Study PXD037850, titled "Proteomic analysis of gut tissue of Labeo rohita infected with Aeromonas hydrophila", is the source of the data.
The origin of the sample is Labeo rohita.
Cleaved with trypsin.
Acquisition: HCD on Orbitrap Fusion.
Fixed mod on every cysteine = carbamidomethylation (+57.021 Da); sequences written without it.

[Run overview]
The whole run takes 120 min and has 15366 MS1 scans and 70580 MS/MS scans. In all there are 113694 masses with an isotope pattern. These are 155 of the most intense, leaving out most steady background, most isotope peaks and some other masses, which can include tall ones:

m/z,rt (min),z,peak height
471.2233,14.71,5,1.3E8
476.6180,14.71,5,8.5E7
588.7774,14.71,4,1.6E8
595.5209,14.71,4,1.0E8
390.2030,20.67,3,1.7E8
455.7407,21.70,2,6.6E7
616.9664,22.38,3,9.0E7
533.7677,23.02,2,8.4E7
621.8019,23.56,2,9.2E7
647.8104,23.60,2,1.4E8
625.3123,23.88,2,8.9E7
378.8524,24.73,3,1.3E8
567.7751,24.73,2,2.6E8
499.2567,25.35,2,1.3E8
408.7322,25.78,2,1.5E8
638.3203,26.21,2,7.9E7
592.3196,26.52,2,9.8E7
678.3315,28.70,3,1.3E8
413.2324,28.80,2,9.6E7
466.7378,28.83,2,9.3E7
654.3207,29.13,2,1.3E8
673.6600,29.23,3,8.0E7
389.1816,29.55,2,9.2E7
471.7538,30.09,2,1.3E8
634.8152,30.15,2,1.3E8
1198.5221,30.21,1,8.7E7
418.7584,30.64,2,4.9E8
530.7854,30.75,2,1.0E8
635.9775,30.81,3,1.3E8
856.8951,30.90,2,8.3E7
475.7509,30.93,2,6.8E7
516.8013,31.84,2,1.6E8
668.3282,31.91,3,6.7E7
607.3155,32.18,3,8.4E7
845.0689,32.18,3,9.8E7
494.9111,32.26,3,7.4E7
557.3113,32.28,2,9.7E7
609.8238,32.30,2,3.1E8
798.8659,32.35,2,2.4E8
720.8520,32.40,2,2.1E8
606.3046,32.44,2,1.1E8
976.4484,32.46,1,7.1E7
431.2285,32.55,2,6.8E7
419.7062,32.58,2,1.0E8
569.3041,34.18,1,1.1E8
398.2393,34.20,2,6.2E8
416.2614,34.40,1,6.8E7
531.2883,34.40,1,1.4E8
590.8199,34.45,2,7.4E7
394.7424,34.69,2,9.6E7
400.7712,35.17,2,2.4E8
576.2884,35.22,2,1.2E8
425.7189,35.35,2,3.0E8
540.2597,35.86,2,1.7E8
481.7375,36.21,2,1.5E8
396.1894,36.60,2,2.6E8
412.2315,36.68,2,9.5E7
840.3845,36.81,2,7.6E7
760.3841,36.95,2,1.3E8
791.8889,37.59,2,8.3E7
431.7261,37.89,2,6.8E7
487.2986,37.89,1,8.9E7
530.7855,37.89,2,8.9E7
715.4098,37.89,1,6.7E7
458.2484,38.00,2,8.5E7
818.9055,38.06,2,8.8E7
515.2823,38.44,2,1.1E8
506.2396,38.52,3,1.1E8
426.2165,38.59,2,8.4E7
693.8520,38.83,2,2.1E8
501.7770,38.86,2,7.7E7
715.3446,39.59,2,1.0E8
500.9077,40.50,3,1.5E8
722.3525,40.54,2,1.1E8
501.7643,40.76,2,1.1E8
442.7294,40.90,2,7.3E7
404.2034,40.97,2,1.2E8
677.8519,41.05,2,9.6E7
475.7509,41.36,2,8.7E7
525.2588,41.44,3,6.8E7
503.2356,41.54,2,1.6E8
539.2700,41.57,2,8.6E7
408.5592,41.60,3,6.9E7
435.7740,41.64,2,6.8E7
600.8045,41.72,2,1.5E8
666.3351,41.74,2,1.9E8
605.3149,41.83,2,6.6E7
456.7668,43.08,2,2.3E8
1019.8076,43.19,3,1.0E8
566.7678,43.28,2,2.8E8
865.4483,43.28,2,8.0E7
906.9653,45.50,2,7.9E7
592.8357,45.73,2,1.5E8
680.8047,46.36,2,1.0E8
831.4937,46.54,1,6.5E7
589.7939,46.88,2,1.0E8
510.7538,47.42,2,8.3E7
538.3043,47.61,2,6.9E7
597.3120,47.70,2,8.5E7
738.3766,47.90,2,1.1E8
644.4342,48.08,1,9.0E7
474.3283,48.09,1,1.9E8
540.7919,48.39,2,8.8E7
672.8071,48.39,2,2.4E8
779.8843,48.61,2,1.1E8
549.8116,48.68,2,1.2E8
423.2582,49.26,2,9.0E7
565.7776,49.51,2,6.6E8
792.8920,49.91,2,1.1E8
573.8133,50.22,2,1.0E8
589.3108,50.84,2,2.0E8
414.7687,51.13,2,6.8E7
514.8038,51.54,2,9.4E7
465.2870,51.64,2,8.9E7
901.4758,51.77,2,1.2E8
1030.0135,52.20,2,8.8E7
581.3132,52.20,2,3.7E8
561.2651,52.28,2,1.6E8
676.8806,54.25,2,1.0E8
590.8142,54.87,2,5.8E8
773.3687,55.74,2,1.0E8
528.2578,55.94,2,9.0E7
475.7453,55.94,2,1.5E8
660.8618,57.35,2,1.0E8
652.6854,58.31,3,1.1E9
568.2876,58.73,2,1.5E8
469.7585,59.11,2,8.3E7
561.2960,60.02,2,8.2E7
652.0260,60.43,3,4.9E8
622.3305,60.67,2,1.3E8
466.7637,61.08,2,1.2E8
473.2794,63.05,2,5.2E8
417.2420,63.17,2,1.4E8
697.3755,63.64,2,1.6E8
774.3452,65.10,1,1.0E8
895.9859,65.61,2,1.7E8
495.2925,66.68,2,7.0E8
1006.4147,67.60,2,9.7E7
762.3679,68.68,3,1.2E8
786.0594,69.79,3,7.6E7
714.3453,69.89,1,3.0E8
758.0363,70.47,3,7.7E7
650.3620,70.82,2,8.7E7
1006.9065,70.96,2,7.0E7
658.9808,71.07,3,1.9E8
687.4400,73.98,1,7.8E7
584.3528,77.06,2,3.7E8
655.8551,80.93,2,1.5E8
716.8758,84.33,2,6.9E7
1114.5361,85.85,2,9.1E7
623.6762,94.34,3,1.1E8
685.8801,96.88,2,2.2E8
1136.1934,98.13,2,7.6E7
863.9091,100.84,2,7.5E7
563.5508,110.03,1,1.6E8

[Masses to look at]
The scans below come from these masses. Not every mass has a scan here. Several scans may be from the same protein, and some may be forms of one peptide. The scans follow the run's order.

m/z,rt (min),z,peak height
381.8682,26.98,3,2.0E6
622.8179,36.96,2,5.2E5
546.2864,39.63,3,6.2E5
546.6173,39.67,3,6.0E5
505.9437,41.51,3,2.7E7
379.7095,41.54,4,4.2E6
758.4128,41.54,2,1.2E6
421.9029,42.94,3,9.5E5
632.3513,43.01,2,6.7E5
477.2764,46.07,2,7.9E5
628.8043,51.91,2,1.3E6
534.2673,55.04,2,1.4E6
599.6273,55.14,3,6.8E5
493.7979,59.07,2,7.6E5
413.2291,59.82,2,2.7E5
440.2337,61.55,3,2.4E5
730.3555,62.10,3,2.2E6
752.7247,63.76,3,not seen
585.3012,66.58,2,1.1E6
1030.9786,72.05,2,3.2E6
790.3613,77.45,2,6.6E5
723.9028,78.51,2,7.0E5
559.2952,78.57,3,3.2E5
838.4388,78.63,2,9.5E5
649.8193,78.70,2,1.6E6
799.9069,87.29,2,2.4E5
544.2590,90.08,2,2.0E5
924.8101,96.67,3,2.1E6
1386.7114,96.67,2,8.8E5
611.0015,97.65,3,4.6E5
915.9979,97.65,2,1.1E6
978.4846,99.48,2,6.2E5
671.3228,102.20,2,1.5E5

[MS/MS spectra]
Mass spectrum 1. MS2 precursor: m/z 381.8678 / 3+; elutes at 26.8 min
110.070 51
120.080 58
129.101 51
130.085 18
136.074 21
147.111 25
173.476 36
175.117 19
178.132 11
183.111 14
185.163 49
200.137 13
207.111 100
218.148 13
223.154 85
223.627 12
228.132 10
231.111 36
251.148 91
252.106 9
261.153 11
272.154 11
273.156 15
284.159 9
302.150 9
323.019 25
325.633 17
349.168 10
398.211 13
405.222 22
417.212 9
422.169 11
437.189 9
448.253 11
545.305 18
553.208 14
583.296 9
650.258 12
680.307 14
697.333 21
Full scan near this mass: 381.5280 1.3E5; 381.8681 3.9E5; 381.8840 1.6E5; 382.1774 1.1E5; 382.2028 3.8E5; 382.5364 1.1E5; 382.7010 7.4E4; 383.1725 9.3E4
Annotation:
* 110.070 = imm H
* 120.080 = imm F
* 129.101 = y1-H2O
* 130.085 = y1-NH3
* 147.111 = y1
* 185.163 = a2
* 261.153 = y2
* 349.168 = y6^2+
* 398.211 = y3
* 437.189 = internal NANH
* 680.307 = y6-NH3
* 697.333 = y6
Call: LVSFNANHNK
Estimated probability: 99%
Other candidates: none found

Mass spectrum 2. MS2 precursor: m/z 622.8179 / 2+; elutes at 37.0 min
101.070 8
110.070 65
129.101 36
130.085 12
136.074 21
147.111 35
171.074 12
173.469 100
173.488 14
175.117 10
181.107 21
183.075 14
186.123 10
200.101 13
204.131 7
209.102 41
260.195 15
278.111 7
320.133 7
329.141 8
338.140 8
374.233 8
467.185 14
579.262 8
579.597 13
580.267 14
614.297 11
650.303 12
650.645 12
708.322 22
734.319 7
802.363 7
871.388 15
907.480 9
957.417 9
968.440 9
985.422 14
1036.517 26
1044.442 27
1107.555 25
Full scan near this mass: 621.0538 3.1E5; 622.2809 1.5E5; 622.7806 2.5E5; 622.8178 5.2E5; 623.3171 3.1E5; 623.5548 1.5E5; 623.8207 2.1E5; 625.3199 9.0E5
Annotation:
* 101.070 = imm Q
* 110.070 = imm H
* 129.101 = y1-H2O
* 130.085 = y1-NH3
* 136.074 = imm Y
* 147.111 = y1
* 181.107 = a2
* 209.102 = b2
* 260.195 = y2
* 278.111 = internal YN
* 320.133 = b3-H2O
* 338.140 = b3
* 374.233 = y3
* 467.185 = b4
* 580.267 = b5
* 614.297 = precursor-NH3^2+
* 708.322 = b6
* 871.388 = b7
* 907.480 = y7
* 985.422 = b8
* 1036.517 = y8
* 1107.555 = y9
Call: HAEELQYNLK
Estimated probability: 99%
Other candidates: none found

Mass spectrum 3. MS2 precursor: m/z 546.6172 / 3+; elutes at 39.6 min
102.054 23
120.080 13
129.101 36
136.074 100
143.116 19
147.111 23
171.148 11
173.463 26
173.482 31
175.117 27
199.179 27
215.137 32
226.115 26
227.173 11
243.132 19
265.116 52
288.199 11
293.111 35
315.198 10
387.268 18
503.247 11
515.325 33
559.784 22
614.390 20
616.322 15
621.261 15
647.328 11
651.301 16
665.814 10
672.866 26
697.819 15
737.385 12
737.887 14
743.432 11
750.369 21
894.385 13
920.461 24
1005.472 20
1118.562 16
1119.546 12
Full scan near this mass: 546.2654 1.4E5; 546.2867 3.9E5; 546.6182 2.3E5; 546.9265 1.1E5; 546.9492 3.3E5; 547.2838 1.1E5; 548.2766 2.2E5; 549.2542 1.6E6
Annotation:
* 102.054 = imm E
* 129.101 = y1-H2O
* 136.074 = imm Y
* 147.111 = y1
* 265.116 = a2
* 293.111 = b2
* 503.247 = y8^2+
* 559.784 = y9^2+
* 616.322 = y10^2+
* 647.328 = y5
* 672.866 = y11^2+
* 737.385 = y12^2+
* 737.887 = y12^2+ isotope
* 1005.472 = y8
* 1118.562 = y9
Call: YELIIDDKDKQEK isolated at M+1
Estimated probability: 90%
Other candidates: none found

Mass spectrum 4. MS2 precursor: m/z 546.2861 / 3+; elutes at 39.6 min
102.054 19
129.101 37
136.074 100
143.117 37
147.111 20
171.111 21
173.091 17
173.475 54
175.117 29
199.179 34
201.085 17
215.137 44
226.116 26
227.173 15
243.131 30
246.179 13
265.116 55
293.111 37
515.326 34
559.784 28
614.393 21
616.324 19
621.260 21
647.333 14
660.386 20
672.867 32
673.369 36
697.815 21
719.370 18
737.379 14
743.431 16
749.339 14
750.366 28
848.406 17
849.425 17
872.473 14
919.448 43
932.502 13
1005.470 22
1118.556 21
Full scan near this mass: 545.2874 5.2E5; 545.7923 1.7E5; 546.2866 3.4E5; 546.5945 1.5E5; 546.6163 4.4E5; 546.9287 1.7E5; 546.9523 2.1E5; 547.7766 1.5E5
Annotation:
* 102.054 = imm E
* 129.101 = y1-H2O
* 136.074 = imm Y
* 147.111 = y1
* 265.116 = a2
* 293.111 = b2
* 559.784 = y9^2+
* 616.324 = y10^2+
* 647.333 = y5
* 672.867 = y11^2+
* 673.369 = y11^2+ isotope
* 737.379 = y12^2+
* 1005.470 = y8
* 1118.556 = y9
Call: YELIIDDKDKQEK
Estimated probability: 99%
Other candidates: none found

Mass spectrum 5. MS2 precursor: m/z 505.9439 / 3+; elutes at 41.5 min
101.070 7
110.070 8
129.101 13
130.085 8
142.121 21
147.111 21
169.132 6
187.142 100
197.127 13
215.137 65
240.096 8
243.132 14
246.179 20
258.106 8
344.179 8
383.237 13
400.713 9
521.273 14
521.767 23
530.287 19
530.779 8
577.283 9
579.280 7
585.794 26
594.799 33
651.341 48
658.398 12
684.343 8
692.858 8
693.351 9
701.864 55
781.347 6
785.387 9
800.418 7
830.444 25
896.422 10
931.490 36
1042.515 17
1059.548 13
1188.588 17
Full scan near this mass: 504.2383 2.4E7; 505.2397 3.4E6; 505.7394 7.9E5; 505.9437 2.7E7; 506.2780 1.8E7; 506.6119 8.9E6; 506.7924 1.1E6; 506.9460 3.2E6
Annotation:
* 101.070 = imm Q
* 110.070 = imm H
* 129.101 = y1-H2O
* 130.085 = y1-NH3
* 147.111 = y1
* 187.142 = a2
* 197.127 = b2-H2O
* 215.137 = b2
* 240.096 = internal EQ-H2O
* 243.132 = internal LE
* 246.179 = y2
* 258.106 = internal EQ
* 344.179 = internal TLE
* 383.237 = y3
* 521.273 = y9-H2O^2+
* 521.767 = y9-NH3^2+
* 585.794 = y10-H2O^2+
* 594.799 = y10^2+
* 651.341 = y11^2+
* 658.398 = y5
* 692.858 = y12-H2O^2+
* 693.351 = y12-NH3^2+
* 701.864 = y12^2+
* 830.444 = y7
* 931.490 = y8
* 1042.515 = y9-NH3
* 1059.548 = y9
* 1188.588 = y10
Call: ITLEQTGDKFHVK
Estimated probability: 99%
Other candidates: none found

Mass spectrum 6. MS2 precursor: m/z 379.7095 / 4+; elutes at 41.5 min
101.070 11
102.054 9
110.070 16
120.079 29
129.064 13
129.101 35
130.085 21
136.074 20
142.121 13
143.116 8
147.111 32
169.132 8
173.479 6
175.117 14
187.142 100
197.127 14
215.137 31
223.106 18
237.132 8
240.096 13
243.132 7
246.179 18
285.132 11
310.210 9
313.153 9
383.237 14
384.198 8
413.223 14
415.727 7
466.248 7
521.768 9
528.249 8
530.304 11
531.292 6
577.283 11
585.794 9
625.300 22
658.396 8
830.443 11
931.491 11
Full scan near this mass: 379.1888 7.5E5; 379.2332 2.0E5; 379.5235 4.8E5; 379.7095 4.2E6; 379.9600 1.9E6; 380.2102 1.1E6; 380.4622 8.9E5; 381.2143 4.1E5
The same neutral mass as scan 5, in a different charge state and at about the same time. The peaks in common include scan 5's b2, y1, y2, y3, y5, y7 and y8.
Annotation:
* 101.070 = imm Q
* 102.054 = imm E
* 110.070 = imm H
* 120.079 = imm F
* 129.101 = y1-H2O
* 130.085 = y1-NH3
* 147.111 = y1
* 187.142 = a2
* 197.127 = b2-H2O
* 215.137 = b2
* 237.132 = internal HV
* 243.132 = internal LE
* 246.179 = y2
* 285.132 = internal FH
* 310.210 = b3-H2O
* 383.237 = y3
* 384.198 = internal FHV
* 413.223 = internal KFH
* 415.727 = y7^2+
* 466.248 = y8^2+
* 521.768 = y9-NH3^2+
* 528.249 = internal DKFH
* 530.304 = y4
* 585.794 = y10-H2O^2+
* 658.396 = y5
* 830.443 = y7
* 931.491 = y8
Call: ITLEQTGDKFHVK
Estimated probability: 99%
Other candidates: none found

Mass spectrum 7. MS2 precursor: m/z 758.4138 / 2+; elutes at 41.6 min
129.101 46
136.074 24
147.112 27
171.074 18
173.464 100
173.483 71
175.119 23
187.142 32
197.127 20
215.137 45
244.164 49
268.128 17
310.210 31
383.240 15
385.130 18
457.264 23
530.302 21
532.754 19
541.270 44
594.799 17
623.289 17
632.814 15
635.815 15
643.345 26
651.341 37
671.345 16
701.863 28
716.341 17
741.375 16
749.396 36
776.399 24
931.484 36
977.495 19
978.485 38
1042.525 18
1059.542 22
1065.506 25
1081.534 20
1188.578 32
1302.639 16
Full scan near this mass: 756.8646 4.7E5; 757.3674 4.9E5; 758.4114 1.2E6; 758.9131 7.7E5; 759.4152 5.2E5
The same neutral mass as scan 5, at another charge and at about the same time. The peaks in common include that scan's y1, y3, y8, y9, y10, y10^2+, y11^2+ and y12^2+.
Annotation:
* 129.101 = y1-H2O
* 147.112 = y1
* 187.142 = a2
* 197.127 = b2-H2O
* 215.137 = b2
* 310.210 = b3-H2O
* 383.240 = y3
* 457.264 = b4
* 530.302 = y4
* 594.799 = y10^2+
* 635.815 = b11^2+
* 651.341 = y11^2+
* 701.863 = y12^2+
* 749.396 = precursor-H2O^2+
* 931.484 = y8
* 1042.525 = y9-NH3
* 1059.542 = y9
* 1188.578 = y10
Call: ITLEQTGDKFHVK
Estimated probability: 99%
Other candidates: none found

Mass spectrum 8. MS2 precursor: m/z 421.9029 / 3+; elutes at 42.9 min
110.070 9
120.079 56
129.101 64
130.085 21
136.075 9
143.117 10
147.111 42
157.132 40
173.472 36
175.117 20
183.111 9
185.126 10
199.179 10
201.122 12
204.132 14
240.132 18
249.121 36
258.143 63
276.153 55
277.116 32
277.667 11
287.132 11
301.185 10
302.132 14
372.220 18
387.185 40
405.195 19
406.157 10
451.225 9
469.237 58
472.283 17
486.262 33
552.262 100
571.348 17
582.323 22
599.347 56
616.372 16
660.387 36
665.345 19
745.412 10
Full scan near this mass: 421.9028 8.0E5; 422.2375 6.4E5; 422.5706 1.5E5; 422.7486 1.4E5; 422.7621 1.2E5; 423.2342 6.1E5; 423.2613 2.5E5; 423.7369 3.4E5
Annotation:
* 120.079 = imm F
* 129.101 = y1-H2O
* 130.085 = y1-NH3
* 147.111 = y1
* 183.111 = b2-NH3
* 249.121 = internal FE-CO
* 258.143 = y2-H2O
* 276.153 = y2
* 277.116 = internal FE
* 287.132 = internal TAN
* 301.185 = b3
* 372.220 = b4
* 387.185 = y3-H2O
* 405.195 = y3
* 406.157 = internal FEE
* 469.237 = b5-NH3
* 486.262 = b5
* 552.262 = y4
* 571.348 = a6
* 582.323 = b6-NH3
* 599.347 = b6
* 665.345 = y5
Call: KATANLIFEEK
Estimated probability: 99%
Other candidates: none found

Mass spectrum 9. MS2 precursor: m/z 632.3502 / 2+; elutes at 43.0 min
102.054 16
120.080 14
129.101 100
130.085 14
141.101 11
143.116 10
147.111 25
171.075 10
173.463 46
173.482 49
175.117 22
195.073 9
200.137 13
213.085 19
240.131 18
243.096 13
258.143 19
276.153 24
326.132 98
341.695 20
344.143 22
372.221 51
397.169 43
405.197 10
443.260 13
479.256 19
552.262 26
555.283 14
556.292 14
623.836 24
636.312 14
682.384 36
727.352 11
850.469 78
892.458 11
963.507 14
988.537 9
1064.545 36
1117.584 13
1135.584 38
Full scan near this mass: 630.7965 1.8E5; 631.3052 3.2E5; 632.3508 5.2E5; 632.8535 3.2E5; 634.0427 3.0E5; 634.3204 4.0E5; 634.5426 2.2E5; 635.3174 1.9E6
Same neutral mass as scan 8, at another charge and at about the same time. The peaks in common include that scan's b4, y1, y2, y3 and y4.
Annotation:
* 102.054 = imm E
* 120.080 = imm F
* 129.101 = y1-H2O
* 130.085 = y1-NH3
* 147.111 = y1
* 200.137 = b2
* 258.143 = y2-H2O
* 276.153 = y2
* 372.221 = b4
* 405.197 = y3
* 552.262 = y4
* 623.836 = precursor-NH3^2+
* 963.507 = y8
* 988.537 = b9
* 1064.545 = y9
* 1117.584 = b10
* 1135.584 = y10
Call: KATANLIFEEK
Estimated probability: 99%
Other candidates: none found

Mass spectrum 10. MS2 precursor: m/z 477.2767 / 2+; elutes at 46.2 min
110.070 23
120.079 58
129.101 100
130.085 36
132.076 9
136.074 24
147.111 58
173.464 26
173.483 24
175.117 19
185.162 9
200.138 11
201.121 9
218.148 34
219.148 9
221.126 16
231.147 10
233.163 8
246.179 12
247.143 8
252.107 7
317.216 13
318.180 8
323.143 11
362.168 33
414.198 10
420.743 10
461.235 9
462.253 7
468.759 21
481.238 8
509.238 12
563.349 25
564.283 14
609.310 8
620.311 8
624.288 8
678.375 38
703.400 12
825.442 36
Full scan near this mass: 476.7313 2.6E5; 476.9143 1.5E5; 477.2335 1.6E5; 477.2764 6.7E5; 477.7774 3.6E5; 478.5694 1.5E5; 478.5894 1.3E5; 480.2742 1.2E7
Annotation:
* 120.079 = imm F
* 129.101 = y1-H2O
* 130.085 = y1-NH3
* 147.111 = y1
* 200.138 = y2-H2O
* 201.121 = y2-NH3
* 218.148 = y2
* 219.148 = internal VF-CO
* 247.143 = internal VF
* 317.216 = y3
* 318.180 = internal FVA
* 362.168 = internal FDV
* 461.235 = internal DVFV
* 468.759 = precursor-NH3^2+
* 509.238 = internal FDVF
* 563.349 = y5
* 678.375 = y6
* 825.442 = y7
Call: KFDVFVAK
Estimated probability: 99%
Other candidates: none found

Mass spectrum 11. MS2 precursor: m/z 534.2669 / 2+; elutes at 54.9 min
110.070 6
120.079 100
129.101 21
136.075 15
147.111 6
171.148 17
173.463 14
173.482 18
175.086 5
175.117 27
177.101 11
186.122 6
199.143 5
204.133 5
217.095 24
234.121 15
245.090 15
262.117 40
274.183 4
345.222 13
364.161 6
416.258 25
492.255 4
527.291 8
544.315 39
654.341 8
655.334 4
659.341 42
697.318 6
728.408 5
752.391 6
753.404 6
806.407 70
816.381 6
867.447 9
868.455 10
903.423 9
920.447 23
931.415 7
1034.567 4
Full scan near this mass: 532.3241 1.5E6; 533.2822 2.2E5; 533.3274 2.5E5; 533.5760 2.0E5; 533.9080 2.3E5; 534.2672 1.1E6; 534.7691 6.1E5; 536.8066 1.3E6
Annotation:
* 120.079 = imm F
* 175.117 = y1
* 234.121 = a2
* 245.090 = b2-NH3
* 262.117 = b2
* 274.183 = y2
* 345.222 = y3
* 416.258 = y4
* 527.291 = y5-NH3
* 544.315 = y5
* 659.341 = y6
* 806.407 = y7
* 903.423 = y8-NH3
* 920.447 = y8
Call: FNFDQAAVR
Estimated probability: 99%
Other candidates: none found

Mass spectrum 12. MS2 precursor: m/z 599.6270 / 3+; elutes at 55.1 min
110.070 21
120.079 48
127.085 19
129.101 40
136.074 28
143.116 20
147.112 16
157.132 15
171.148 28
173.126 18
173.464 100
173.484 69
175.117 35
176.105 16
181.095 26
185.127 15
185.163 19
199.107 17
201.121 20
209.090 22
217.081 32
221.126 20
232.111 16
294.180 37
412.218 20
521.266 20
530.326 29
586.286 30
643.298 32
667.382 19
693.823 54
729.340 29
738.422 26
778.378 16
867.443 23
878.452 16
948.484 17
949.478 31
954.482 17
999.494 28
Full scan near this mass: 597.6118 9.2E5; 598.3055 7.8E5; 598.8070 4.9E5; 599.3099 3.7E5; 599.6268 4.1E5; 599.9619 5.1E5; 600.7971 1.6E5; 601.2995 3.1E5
Annotation:
* 110.070 = imm H
* 175.117 = y1
* 199.107 = a2
* 209.090 = b2-H2O
* 521.266 = y9^2+
* 530.326 = y4
* 643.298 = y11^2+
* 667.382 = y5
* 693.823 = y12^2+
* 729.340 = y13^2+
* 738.422 = y6
Call: EPLATDESSEAHELLR
Estimated probability: 99%
Other candidates: none found

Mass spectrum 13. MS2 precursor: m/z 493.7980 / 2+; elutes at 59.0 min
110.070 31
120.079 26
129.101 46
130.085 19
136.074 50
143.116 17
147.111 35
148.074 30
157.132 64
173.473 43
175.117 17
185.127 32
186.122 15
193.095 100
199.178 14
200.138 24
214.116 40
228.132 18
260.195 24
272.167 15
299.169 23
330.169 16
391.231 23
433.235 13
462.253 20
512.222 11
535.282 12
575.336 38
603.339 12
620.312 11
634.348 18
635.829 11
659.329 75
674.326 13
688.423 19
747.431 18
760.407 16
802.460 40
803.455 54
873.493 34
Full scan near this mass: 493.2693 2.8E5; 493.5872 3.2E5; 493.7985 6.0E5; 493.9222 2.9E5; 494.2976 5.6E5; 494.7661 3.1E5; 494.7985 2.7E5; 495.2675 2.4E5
Annotation:
* 129.101 = y1-H2O
* 130.085 = y1-NH3
* 147.111 = y1
* 157.132 = a2
* 185.127 = b2
* 260.195 = y2
* 299.169 = b3
* 462.253 = y4
* 575.336 = y5
* 688.423 = y6
* 802.460 = y7
* 873.493 = y8
Call: IANIISDIK
Estimated probability: 99%
Other candidates: none found

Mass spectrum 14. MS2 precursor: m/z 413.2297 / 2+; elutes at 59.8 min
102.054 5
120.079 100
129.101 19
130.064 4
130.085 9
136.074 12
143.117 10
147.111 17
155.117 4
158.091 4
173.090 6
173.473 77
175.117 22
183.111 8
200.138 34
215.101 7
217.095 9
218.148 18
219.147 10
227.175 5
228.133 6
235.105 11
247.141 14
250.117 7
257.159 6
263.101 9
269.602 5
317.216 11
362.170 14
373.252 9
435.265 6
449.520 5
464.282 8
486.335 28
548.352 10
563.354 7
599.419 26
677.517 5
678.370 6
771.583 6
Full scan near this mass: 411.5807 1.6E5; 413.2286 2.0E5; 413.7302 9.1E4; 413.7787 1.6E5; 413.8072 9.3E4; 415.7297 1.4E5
Relative to scan 10, the neutral mass is about 128.09 Da lighter. The peaks in common include scan 10's y1, y2, y3, y5 and y6.
Annotation:
* 120.079 = imm F
* 129.101 = y1-H2O
* 130.085 = y1-NH3
* 147.111 = y1
* 200.138 = y2-H2O
* 218.148 = y2
* 235.105 = a2
* 263.101 = b2
* 317.216 = y3
* 362.170 = b3
* 464.282 = y4
* 563.354 = y5
* 678.370 = y6
Call: FDVFVAK
Estimated probability: 99%
Other candidates: none found

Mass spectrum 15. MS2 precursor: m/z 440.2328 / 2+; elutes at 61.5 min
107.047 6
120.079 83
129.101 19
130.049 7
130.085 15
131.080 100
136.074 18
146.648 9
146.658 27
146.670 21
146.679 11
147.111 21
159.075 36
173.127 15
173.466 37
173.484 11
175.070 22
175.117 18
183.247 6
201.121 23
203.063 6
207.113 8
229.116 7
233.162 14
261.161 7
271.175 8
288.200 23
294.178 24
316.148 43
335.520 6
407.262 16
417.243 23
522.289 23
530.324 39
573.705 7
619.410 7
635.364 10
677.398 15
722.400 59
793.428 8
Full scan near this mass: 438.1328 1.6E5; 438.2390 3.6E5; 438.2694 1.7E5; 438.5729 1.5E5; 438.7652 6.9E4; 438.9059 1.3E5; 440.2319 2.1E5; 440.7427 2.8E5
Annotation:
* 120.079 = imm F
* 175.070 = a2
* 175.117 = y1
* 203.063 = b2
* 271.175 = y2-NH3
* 288.200 = y2
* 417.243 = y3
* 530.324 = y4
* 677.398 = y5
Call: DSFIEIR
Estimated probability: 85%
Other candidates: none found

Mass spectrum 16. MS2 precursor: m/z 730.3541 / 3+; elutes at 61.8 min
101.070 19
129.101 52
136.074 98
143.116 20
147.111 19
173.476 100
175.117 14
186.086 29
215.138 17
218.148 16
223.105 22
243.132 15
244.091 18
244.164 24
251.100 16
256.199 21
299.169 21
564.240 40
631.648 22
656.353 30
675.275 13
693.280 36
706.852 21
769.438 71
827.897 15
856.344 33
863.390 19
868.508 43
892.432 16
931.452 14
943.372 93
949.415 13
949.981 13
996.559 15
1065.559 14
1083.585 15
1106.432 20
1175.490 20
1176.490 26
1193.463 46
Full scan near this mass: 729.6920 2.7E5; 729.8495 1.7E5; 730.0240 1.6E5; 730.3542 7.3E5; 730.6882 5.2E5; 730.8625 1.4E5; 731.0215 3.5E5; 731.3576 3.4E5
Annotation:
* 101.070 = imm Q
* 129.101 = y1-H2O
* 136.074 = imm Y
* 147.111 = y1
* 215.138 = internal EL-CO
* 218.148 = y2
* 223.105 = internal SY-CO
* 243.132 = internal EL
* 251.100 = internal SY
* 564.240 = y5
* 656.353 = b6
* 675.275 = y6-H2O
* 693.280 = y6
* 769.438 = b7
* 856.344 = y7
* 868.508 = b8
* 943.372 = y8
* 996.559 = b9
* 1083.585 = b10
* 1106.432 = y9
* 1193.463 = y10
Call: KIIGDELVQSYSYEGCEAK
Estimated probability: 99%
Other candidates: none found

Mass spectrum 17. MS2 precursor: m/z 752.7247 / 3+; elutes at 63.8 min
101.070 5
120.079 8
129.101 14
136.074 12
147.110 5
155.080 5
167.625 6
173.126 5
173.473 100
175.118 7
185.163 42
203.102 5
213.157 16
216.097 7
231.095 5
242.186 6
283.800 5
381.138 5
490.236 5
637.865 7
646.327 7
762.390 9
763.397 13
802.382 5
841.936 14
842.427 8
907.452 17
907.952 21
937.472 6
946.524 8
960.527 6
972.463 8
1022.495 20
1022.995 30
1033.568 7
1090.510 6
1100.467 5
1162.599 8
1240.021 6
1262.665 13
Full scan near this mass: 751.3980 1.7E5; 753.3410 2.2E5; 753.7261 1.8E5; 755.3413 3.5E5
Annotation:
* 101.070 = imm Q
* 129.101 = y1-H2O
* 136.074 = imm Y
* 147.110 = y1
* 185.163 = a2
* 213.157 = b2
* 762.390 = y7
* 841.936 = y16^2+
* 907.452 = y17^2+
* 907.952 = y17^2+ isotope
* 946.524 = y9
* 1022.495 = y19^2+
* 1022.995 = y19^2+ isotope
* 1033.568 = y10
* 1262.665 = y12
Call: LVTEMGTYVTQSALSTSRPSK
Estimated probability: 90%
Other candidates: none found

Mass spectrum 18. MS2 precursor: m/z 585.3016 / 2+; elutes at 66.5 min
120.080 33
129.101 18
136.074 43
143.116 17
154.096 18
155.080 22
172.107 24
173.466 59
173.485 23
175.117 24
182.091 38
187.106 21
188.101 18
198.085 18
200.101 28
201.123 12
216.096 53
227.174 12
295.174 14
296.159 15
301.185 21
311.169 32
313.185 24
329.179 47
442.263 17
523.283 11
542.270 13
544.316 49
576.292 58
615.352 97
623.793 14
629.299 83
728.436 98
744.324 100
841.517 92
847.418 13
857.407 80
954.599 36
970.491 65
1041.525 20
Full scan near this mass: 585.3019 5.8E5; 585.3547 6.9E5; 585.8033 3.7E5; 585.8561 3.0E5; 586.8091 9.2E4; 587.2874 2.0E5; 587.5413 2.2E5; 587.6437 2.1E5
Annotation:
* 120.080 = imm F
* 136.074 = imm Y
* 172.107 = a2
* 175.117 = y1
* 182.091 = b2-H2O
* 200.101 = b2
* 227.174 = internal LL
* 295.174 = b3-H2O
* 296.159 = b3-NH3
* 313.185 = b3
* 523.283 = b5-H2O
* 542.270 = y4
* 576.292 = precursor-H2O^2+
* 629.299 = y5
* 744.324 = y6
* 857.407 = y7
* 970.491 = y8
* 1041.525 = y9
Call: QALLDSGYFR
Estimated probability: 99%
Other candidates: none found
Looks chimeric with: NTLLIAGLQAR (2+), giving b2 216.096, b3 329.179, b4 442.263, y5 544.316, y6 615.352, y7 728.436, y8 841.517, y9 954.599

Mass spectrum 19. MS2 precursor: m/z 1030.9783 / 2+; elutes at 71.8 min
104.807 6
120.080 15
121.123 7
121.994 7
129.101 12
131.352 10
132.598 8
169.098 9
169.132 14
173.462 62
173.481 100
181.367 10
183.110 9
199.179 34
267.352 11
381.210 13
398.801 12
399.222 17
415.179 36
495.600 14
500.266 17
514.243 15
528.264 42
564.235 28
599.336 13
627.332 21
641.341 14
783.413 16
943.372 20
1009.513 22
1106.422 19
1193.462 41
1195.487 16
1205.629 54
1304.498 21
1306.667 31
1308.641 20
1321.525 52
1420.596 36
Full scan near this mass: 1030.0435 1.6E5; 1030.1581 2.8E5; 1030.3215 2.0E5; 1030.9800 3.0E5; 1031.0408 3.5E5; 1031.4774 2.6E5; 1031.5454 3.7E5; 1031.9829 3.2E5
Compared with scan 16, the neutral mass is about 128.10 Da lighter. Recurring here: that scan's y5, y8, y9 and y10. Moved by the same mass: that scan's b6 to 528.264 (b5 here), b7 to 641.341 (b6 here).
Annotation:
* 129.101 = y1-H2O
* 199.179 = a2
* 381.210 = b4-H2O
* 399.222 = b4
* 415.179 = internal IGDE
* 500.266 = a5
* 528.264 = b5
* 564.235 = y5
* 641.341 = b6
* 943.372 = y8
* 1106.422 = y9
* 1193.462 = y10
* 1304.498 = y11-NH3
* 1321.525 = y11
* 1420.596 = y12
Call: IIGDELVQSYSYEGCEAK
Estimated probability: 90%
Other candidates: none found

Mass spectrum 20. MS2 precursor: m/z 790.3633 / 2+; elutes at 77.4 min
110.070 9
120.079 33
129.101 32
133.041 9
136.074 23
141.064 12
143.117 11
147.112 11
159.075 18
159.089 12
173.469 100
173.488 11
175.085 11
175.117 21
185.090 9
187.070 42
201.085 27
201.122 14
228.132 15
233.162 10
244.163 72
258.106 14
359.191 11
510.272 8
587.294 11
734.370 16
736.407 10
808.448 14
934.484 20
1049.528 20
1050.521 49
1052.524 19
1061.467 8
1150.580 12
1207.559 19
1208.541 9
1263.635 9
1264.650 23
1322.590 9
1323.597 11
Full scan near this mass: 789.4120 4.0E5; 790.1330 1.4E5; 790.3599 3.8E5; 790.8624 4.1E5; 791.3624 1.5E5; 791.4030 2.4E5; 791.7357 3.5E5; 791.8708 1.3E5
Annotation:
* 120.079 = imm F
* 129.101 = y1-H2O
* 147.112 = y1
* 159.075 = a2
* 187.070 = b2
* 244.163 = y2
* 258.106 = b3
* 359.191 = y3
* 587.294 = y5
* 734.370 = y6
* 934.484 = y8
* 1207.559 = y11
* 1322.590 = y12
* 1323.597 = y12 isotope
Call: GEADGTDSLFDLDPK
Estimated probability: 99%
Other candidates: none found

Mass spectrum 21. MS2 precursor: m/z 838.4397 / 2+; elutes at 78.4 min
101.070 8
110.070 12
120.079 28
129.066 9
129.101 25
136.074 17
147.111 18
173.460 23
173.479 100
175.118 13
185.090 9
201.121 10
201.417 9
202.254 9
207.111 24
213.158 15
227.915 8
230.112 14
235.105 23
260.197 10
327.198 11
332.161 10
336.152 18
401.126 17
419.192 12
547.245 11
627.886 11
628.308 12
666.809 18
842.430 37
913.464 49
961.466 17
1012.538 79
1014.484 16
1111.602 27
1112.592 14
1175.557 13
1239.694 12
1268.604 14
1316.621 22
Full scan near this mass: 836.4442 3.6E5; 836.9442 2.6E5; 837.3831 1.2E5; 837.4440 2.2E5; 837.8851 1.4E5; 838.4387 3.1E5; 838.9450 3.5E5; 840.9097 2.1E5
Annotation:
* 101.070 = imm Q
* 120.079 = imm F
* 129.066 = internal AG
* 129.101 = y1-H2O
* 136.074 = imm Y
* 147.111 = y1
* 207.111 = a2
* 230.112 = internal TQ
* 235.105 = b2
* 260.197 = y2
* 327.198 = internal QVV
* 336.152 = b3
* 419.192 = b4-H2O
* 547.245 = b5-H2O
* 842.430 = y7
* 913.464 = y8
* 1012.538 = y9
* 1111.602 = y10
Call: SFTTQVVAGTNYFIK
Estimated probability: 99%
Other candidates: none found

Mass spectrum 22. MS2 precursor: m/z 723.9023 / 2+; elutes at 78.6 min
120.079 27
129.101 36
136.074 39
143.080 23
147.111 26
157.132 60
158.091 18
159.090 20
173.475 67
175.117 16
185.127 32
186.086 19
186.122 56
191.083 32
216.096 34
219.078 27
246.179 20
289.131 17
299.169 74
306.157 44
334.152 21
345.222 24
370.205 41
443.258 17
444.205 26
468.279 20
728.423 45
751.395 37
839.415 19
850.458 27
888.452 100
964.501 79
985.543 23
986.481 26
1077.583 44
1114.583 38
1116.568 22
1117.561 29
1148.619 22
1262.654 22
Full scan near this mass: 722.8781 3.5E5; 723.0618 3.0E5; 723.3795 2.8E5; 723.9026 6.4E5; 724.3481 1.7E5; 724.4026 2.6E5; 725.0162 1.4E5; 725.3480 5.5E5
Annotation:
* 129.101 = y1-H2O
* 136.074 = imm Y
* 147.111 = y1
* 157.132 = a2
* 185.127 = b2
* 246.179 = y2
* 299.169 = b3
* 370.205 = b4
* 751.395 = y6
* 850.458 = y7
* 964.501 = y8
* 1077.583 = y9
* 1148.619 = y10
* 1262.654 = y11
Call: ALNALNVYDNIVK
Estimated probability: 99%
Other candidates: none found
Looks chimeric with: SGAIDLPMVTDGIR (2+), giving y1 175.117, b3 216.096, y3 345.222, b5 444.205, y8 888.452, y10 1116.568

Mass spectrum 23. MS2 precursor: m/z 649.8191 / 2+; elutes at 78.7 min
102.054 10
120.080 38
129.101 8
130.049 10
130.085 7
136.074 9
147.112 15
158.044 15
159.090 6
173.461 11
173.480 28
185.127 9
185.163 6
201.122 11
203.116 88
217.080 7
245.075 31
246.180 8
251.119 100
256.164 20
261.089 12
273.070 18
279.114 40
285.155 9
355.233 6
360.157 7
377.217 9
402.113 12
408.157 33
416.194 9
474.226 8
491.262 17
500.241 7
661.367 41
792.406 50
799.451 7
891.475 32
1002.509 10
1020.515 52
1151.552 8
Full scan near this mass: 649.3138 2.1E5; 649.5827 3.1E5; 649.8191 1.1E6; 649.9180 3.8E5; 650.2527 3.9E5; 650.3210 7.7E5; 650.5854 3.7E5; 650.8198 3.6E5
Annotation:
* 102.054 = imm E
* 120.080 = imm F
* 129.101 = y1-H2O
* 130.085 = y1-NH3
* 147.112 = y1
* 246.180 = y2
* 251.119 = a2
* 261.089 = internal ME
* 279.114 = b2
* 285.155 = internal GIN
* 360.157 = internal MEV
* 377.217 = y3
* 408.157 = b3
* 416.194 = internal MGIN
* 491.262 = y4
* 661.367 = y6
* 792.406 = y7
* 891.475 = y8
* 1002.509 = y9-H2O
* 1020.515 = y9
* 1151.552 = y10
Call: FMEVMGINMVK
Estimated probability: 99%
Other candidates: none found

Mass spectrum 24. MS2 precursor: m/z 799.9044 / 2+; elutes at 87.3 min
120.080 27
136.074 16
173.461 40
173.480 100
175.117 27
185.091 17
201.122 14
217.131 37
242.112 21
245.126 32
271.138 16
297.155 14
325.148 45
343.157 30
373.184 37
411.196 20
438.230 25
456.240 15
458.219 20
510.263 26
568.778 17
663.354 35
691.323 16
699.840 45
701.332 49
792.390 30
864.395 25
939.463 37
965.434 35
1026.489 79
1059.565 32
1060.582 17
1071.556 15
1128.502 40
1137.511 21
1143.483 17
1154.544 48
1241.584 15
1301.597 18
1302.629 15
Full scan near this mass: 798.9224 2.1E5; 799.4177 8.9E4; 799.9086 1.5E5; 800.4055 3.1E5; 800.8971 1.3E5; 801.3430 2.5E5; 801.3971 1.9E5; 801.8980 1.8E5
Annotation:
* 120.080 = imm F
* 175.117 = y1
* 201.122 = b2
* 373.184 = internal PFQ
* 568.778 = y10-H2O^2+
* 663.354 = y6
* 691.323 = y12-NH3^2+
* 699.840 = y12^2+
* 792.390 = y7
* 939.463 = y8
* 1026.489 = y9
* 1137.511 = y10-NH3
* 1154.544 = y10
* 1301.597 = y11
Call: ISPFQSFEGGLNFR
Estimated probability: 99%
Other candidates: none found

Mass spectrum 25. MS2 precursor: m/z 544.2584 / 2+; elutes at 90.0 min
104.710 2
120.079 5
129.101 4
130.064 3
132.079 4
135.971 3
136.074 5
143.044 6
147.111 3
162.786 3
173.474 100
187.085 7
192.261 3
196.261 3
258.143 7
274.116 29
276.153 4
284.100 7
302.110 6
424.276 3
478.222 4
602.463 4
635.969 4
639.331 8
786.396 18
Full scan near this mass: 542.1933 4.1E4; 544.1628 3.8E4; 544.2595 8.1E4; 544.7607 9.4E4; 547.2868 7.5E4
Annotation:
* 120.079 = imm F
* 129.101 = y1-H2O
* 136.074 = imm Y
* 147.111 = y1
* 258.143 = y2-H2O
* 274.116 = a2
* 276.153 = y2
* 284.100 = b2-H2O
* 302.110 = b2
* 478.222 = y7-NH3^2+
* 639.331 = y5
* 786.396 = y6
Call: DWFSYLEK
Estimated probability: 99%
Other candidates: none found

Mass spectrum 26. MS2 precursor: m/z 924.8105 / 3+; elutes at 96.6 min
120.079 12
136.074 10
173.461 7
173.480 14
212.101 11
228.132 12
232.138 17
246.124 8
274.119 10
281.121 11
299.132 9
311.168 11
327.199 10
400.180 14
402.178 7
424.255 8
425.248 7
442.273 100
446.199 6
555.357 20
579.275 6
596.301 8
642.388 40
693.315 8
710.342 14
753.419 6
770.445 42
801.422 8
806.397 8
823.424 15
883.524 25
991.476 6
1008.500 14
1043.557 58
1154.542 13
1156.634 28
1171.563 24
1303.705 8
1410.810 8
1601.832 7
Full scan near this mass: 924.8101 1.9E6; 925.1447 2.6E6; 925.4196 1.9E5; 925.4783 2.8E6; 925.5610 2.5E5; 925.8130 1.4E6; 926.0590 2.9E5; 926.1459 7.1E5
Annotation:
* 120.079 = imm F
* 136.074 = imm Y
* 212.101 = internal NP
* 228.132 = internal NL
* 232.138 = y2
* 246.124 = internal IC-CO
* 274.119 = internal IC
* 281.121 = internal PNS-H2O
* 299.132 = internal PNS
* 311.168 = internal NPV
* 327.199 = internal VNL
* 400.180 = b4
* 402.178 = internal CLQ
* 424.255 = internal PVNL
* 425.248 = y4-NH3
* 442.273 = y4
* 446.199 = internal GQYP
* 555.357 = y5
* 579.275 = b6-NH3
* 596.301 = b6
* 642.388 = y6
* 693.315 = b7-NH3
* 710.342 = b7
* 753.419 = y7-NH3
* 770.445 = y7
* 801.422 = y14^2+
* 806.397 = b8-NH3
* 823.424 = b8
* 883.524 = y8
* 991.476 = b10-NH3
* 1008.500 = b10
* 1043.557 = y9
* 1154.542 = b11-NH3
* 1156.634 = y10
* 1171.563 = b11
* 1303.705 = y11
* 1601.832 = y14
Call: IDGNPVNLGQYPNSFICLQSLPIGR
Estimated probability: 99%
Other candidates: none found

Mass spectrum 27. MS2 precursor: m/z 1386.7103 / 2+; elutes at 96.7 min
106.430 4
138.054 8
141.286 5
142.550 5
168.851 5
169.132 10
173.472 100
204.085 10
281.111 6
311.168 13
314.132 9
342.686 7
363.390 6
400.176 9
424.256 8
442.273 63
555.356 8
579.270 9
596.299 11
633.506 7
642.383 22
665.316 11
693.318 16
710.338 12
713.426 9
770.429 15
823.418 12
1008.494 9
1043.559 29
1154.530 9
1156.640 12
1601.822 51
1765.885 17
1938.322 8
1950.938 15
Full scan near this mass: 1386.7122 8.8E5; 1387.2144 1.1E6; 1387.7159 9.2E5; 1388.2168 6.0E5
Same neutral mass as scan 26, at another charge and at about the same time. Shared peaks include that scan's b10, y4, y5, y6, y7, y9, y10 and y14.
Annotation:
* 311.168 = internal NPV
* 400.176 = b4
* 442.273 = y4
* 555.356 = y5
* 579.270 = b6-NH3
* 596.299 = b6
* 642.383 = y6
* 693.318 = b7-NH3
* 710.338 = b7
* 770.429 = y7
* 823.418 = b8
* 1008.494 = b10
* 1043.559 = y9
* 1154.530 = b11-NH3
* 1156.640 = y10
* 1601.822 = y14
Call: IDGNPVNLGQYPNSFICLQSLPIGR
Estimated probability: 90%
Other candidates: none found

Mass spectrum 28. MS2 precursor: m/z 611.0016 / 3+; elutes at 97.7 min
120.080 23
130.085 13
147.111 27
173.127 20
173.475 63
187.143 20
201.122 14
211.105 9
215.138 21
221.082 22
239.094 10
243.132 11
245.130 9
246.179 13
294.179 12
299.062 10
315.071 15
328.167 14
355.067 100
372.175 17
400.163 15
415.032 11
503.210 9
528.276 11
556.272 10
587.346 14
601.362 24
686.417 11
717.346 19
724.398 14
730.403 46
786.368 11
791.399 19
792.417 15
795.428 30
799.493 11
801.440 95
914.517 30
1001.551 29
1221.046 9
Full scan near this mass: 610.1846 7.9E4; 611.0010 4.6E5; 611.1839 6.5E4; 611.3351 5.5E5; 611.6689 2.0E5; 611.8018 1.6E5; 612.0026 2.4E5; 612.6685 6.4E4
Annotation:
* 130.085 = y1-NH3
* 147.111 = y1
* 173.127 = internal LS-CO
* 187.143 = a2
* 201.122 = internal LS
* 215.138 = b2
* 243.132 = internal LE
* 245.130 = internal ML
* 246.179 = y2
* 328.167 = b3-H2O
* 372.175 = internal LEE
* 503.210 = internal MLEE
* 601.362 = y5
* 717.346 = b6
* 730.403 = y6
* 801.440 = y7
* 914.517 = y8
* 1001.551 = y9
Call: LTMLEELSLAENQLVK
Estimated probability: 99%
Other candidates: none found

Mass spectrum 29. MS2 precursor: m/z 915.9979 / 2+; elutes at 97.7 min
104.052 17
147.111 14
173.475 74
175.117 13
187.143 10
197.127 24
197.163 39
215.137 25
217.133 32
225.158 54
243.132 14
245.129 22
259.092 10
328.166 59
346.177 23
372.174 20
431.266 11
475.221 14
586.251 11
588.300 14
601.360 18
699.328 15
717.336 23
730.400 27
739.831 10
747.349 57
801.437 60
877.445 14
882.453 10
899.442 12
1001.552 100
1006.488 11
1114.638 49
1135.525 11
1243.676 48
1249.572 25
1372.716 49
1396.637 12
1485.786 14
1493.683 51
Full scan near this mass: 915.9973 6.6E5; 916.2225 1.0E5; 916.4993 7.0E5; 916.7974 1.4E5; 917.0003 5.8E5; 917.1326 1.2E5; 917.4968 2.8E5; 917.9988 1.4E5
The same neutral mass as scan 28, at another charge and at about the same time. Shared peaks include scan 28's b2, b6, y1, y5, y6, y7 and y9.
Annotation:
* 104.052 = imm M
* 147.111 = y1
* 187.143 = a2
* 197.127 = b2-H2O
* 215.137 = b2
* 217.133 = internal ML-CO
* 243.132 = internal LE
* 245.129 = internal ML
* 259.092 = internal EE
* 328.166 = b3-H2O
* 346.177 = b3
* 372.174 = internal LEE
* 588.300 = b5
* 601.360 = y5
* 699.328 = b6-H2O
* 717.336 = b6
* 730.400 = y6
* 801.437 = y7
* 899.442 = b8-H2O
* 1001.552 = y9
* 1114.638 = y10
* 1243.676 = y11
* 1372.716 = y12
Call: LTMLEELSLAENQLVK
Estimated probability: 99%
Other candidates: none found

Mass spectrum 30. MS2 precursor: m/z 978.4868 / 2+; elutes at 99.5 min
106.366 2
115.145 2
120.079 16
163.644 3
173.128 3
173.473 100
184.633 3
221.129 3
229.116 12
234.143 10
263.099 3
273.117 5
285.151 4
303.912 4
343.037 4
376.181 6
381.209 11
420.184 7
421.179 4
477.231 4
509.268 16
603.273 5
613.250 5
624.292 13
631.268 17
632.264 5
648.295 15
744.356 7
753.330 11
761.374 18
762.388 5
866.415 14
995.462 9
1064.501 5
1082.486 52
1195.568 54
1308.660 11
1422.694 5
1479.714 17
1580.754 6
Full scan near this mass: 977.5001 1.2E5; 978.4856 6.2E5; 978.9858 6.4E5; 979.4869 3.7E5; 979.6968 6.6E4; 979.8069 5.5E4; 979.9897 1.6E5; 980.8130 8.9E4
Annotation:
* 120.079 = imm F
* 229.116 = b2
* 234.143 = y2
* 263.099 = internal DF
* 273.117 = internal TGN
* 285.151 = internal GNI
* 376.181 = b3
* 381.209 = y3
* 420.184 = internal FTGN
* 477.231 = b4
* 509.268 = y5
* 624.292 = y6
* 631.268 = b6-NH3
* 648.295 = b6
* 744.356 = b7-NH3
* 753.330 = y7
* 761.374 = b7
* 866.415 = y8
* 995.462 = y9
* 1082.486 = y10
* 1195.568 = y11
* 1308.660 = y12
* 1422.694 = y13
* 1479.714 = y14
* 1580.754 = y15
Call: IDFTGNIISEIEDGAFSK
Estimated probability: 99%
Other candidates: none found

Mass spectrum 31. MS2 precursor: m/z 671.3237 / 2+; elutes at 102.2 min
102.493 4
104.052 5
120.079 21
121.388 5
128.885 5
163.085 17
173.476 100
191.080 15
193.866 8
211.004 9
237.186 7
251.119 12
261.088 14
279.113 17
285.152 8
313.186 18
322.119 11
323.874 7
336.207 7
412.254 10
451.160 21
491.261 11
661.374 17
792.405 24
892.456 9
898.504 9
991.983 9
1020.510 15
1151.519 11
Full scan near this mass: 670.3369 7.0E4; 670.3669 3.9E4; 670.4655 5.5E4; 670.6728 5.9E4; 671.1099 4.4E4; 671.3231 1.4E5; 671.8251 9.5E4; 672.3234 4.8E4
Relative to scan 23, the neutral mass is about 43.01 Da heavier. The peaks in common include scan 23's y4, y7 and y9. Moved by the same mass: that scan's b2 to 322.119, b3 to 451.160.
Annotation:
* 104.052 = imm M
* 120.079 = imm F
* 163.085 = a1
* 191.080 = b1
* 285.152 = internal GIN
* 322.119 = b2
* 451.160 = b3
* 491.261 = y4
* 792.405 = y7
* 1020.510 = y9
Call: [Carbamyl]-FMEVMGINMVK
Estimated probability: 85%
Other candidates: none found

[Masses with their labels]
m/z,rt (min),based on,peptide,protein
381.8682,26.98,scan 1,LVSFNANHNK,Mimecan (A0A498N7R3)
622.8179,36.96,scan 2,HAEELQYNLK,Laminin subunit alpha-4 (A0A498M9X2)
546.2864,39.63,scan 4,YELIIDDKDKQEK,Laminin subunit alpha-4 (A0A498M9X2)
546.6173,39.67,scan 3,YELIIDDKDKQEK isolated at M+1,Laminin subunit alpha-4 (A0A498M9X2)
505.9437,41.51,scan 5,ITLEQTGDKFHVK,"Fatty acid-binding protein, intestinal (A0A498LJ11)"
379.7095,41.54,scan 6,ITLEQTGDKFHVK,"Fatty acid-binding protein, intestinal (A0A498LJ11)"
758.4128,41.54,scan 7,ITLEQTGDKFHVK,"Fatty acid-binding protein, intestinal (A0A498LJ11)"
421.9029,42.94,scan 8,KATANLIFEEK,Receptor expression-enhancing protein (A0A498M3F5)
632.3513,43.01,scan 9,KATANLIFEEK,Receptor expression-enhancing protein (A0A498M3F5)
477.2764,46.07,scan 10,KFDVFVAK,Cystatin-B (A0ABQ8MQR3)
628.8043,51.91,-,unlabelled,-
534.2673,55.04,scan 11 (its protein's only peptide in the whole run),FNFDQAAVR,Dipeptidyl peptidase 3 (A0ABQ8LMW1) (rests on one peptide)
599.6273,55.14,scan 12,EPLATDESSEAHELLR,Laminin subunit alpha-4 (A0A498M9X2)
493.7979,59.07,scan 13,IANIISDIK,Laminin subunit alpha-4 (A0A498M9X2)
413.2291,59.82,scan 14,FDVFVAK,Cystatin-B (A0ABQ8MQR3)
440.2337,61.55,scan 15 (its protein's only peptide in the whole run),DSFIEIR,Optineurin (A0ABQ8MRR9) (rests on one peptide)
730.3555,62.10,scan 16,KIIGDELVQSYSYEGCEAK,"Fatty acid-binding protein, intestinal (A0A498LJ11)"
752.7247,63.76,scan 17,LVTEMGTYVTQSALSTSRPSK,Coatomer subunit beta (A0A498MP80)
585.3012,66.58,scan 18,QALLDSGYFR,Mitochondrial 2-oxoglutarate/malate carrier protein (A0A498M5Q7)
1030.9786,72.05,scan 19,IIGDELVQSYSYEGCEAK,"Fatty acid-binding protein, intestinal (A0A498LJ11)"
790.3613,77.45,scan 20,GEADGTDSLFDLDPK,Laminin subunit alpha-4 (A0A498M9X2)
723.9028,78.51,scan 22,ALNALNVYDNIVK,Laminin subunit alpha-4 (A0A498M9X2)
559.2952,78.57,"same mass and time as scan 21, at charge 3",SFTTQVVAGTNYFIK,Cystatin-B (A0ABQ8MQR3)
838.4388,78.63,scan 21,SFTTQVVAGTNYFIK,Cystatin-B (A0ABQ8MQR3)
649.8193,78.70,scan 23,FMEVMGINMVK,"Fatty acid-binding protein, intestinal (A0A498LJ11)"
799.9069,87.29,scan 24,ISPFQSFEGGLNFR,Laminin subunit alpha-4 (A0A498M9X2)
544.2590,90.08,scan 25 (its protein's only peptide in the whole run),DWFSYLEK,Astrocytic phosphoprotein PEA-15 (A0A498NPD4) (rests on one peptide)
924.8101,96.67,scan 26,IDGNPVNLGQYPNSFICLQSLPIGR,Mimecan (A0A498N7R3)
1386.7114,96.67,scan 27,IDGNPVNLGQYPNSFICLQSLPIGR,Mimecan (A0A498N7R3)
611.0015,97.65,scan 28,LTMLEELSLAENQLVK,Mimecan (A0A498N7R3)
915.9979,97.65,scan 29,LTMLEELSLAENQLVK,Mimecan (A0A498N7R3)
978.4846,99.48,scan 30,IDFTGNIISEIEDGAFSK,Mimecan (A0A498N7R3)
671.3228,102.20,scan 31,[Carbamyl]-FMEVMGINMVK,"Fatty acid-binding protein, intestinal (A0A498LJ11)"

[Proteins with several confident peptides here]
- Scans 1, 26, 27, 28, 29 and 30: 4 peptides of Mimecan (ROHU_013002, A0A498N7R3). These scans cover residues 82-115, 123-132 and 205-229 of its 231 residues.
- Scans 2, 3, 4, 12, 13, 20, 22 and 24: 7 peptides of Laminin subunit alpha-4 (ROHU_026871, A0A498M9X2). These scans cover residues 123-138, 283-292, 303-315, 416-424, 667-681, 951-964 and 1024-1036 of its 3001 residues.
- Scans 5, 6, 7, 16, 19, 23 and 31: 4 peptides of Fatty acid-binding protein, intestinal (ROHU_029662, A0A498LJ11). These scans cover residues 1187-1197, 1208-1220 and 1277-1295 of its 1301 residues.
- Scans 10, 14 and 21: 3 peptides of Cystatin-B (H4Q32_003396, A0ABQ8MQR3). These scans cover residues 36-58 of its 100 residues.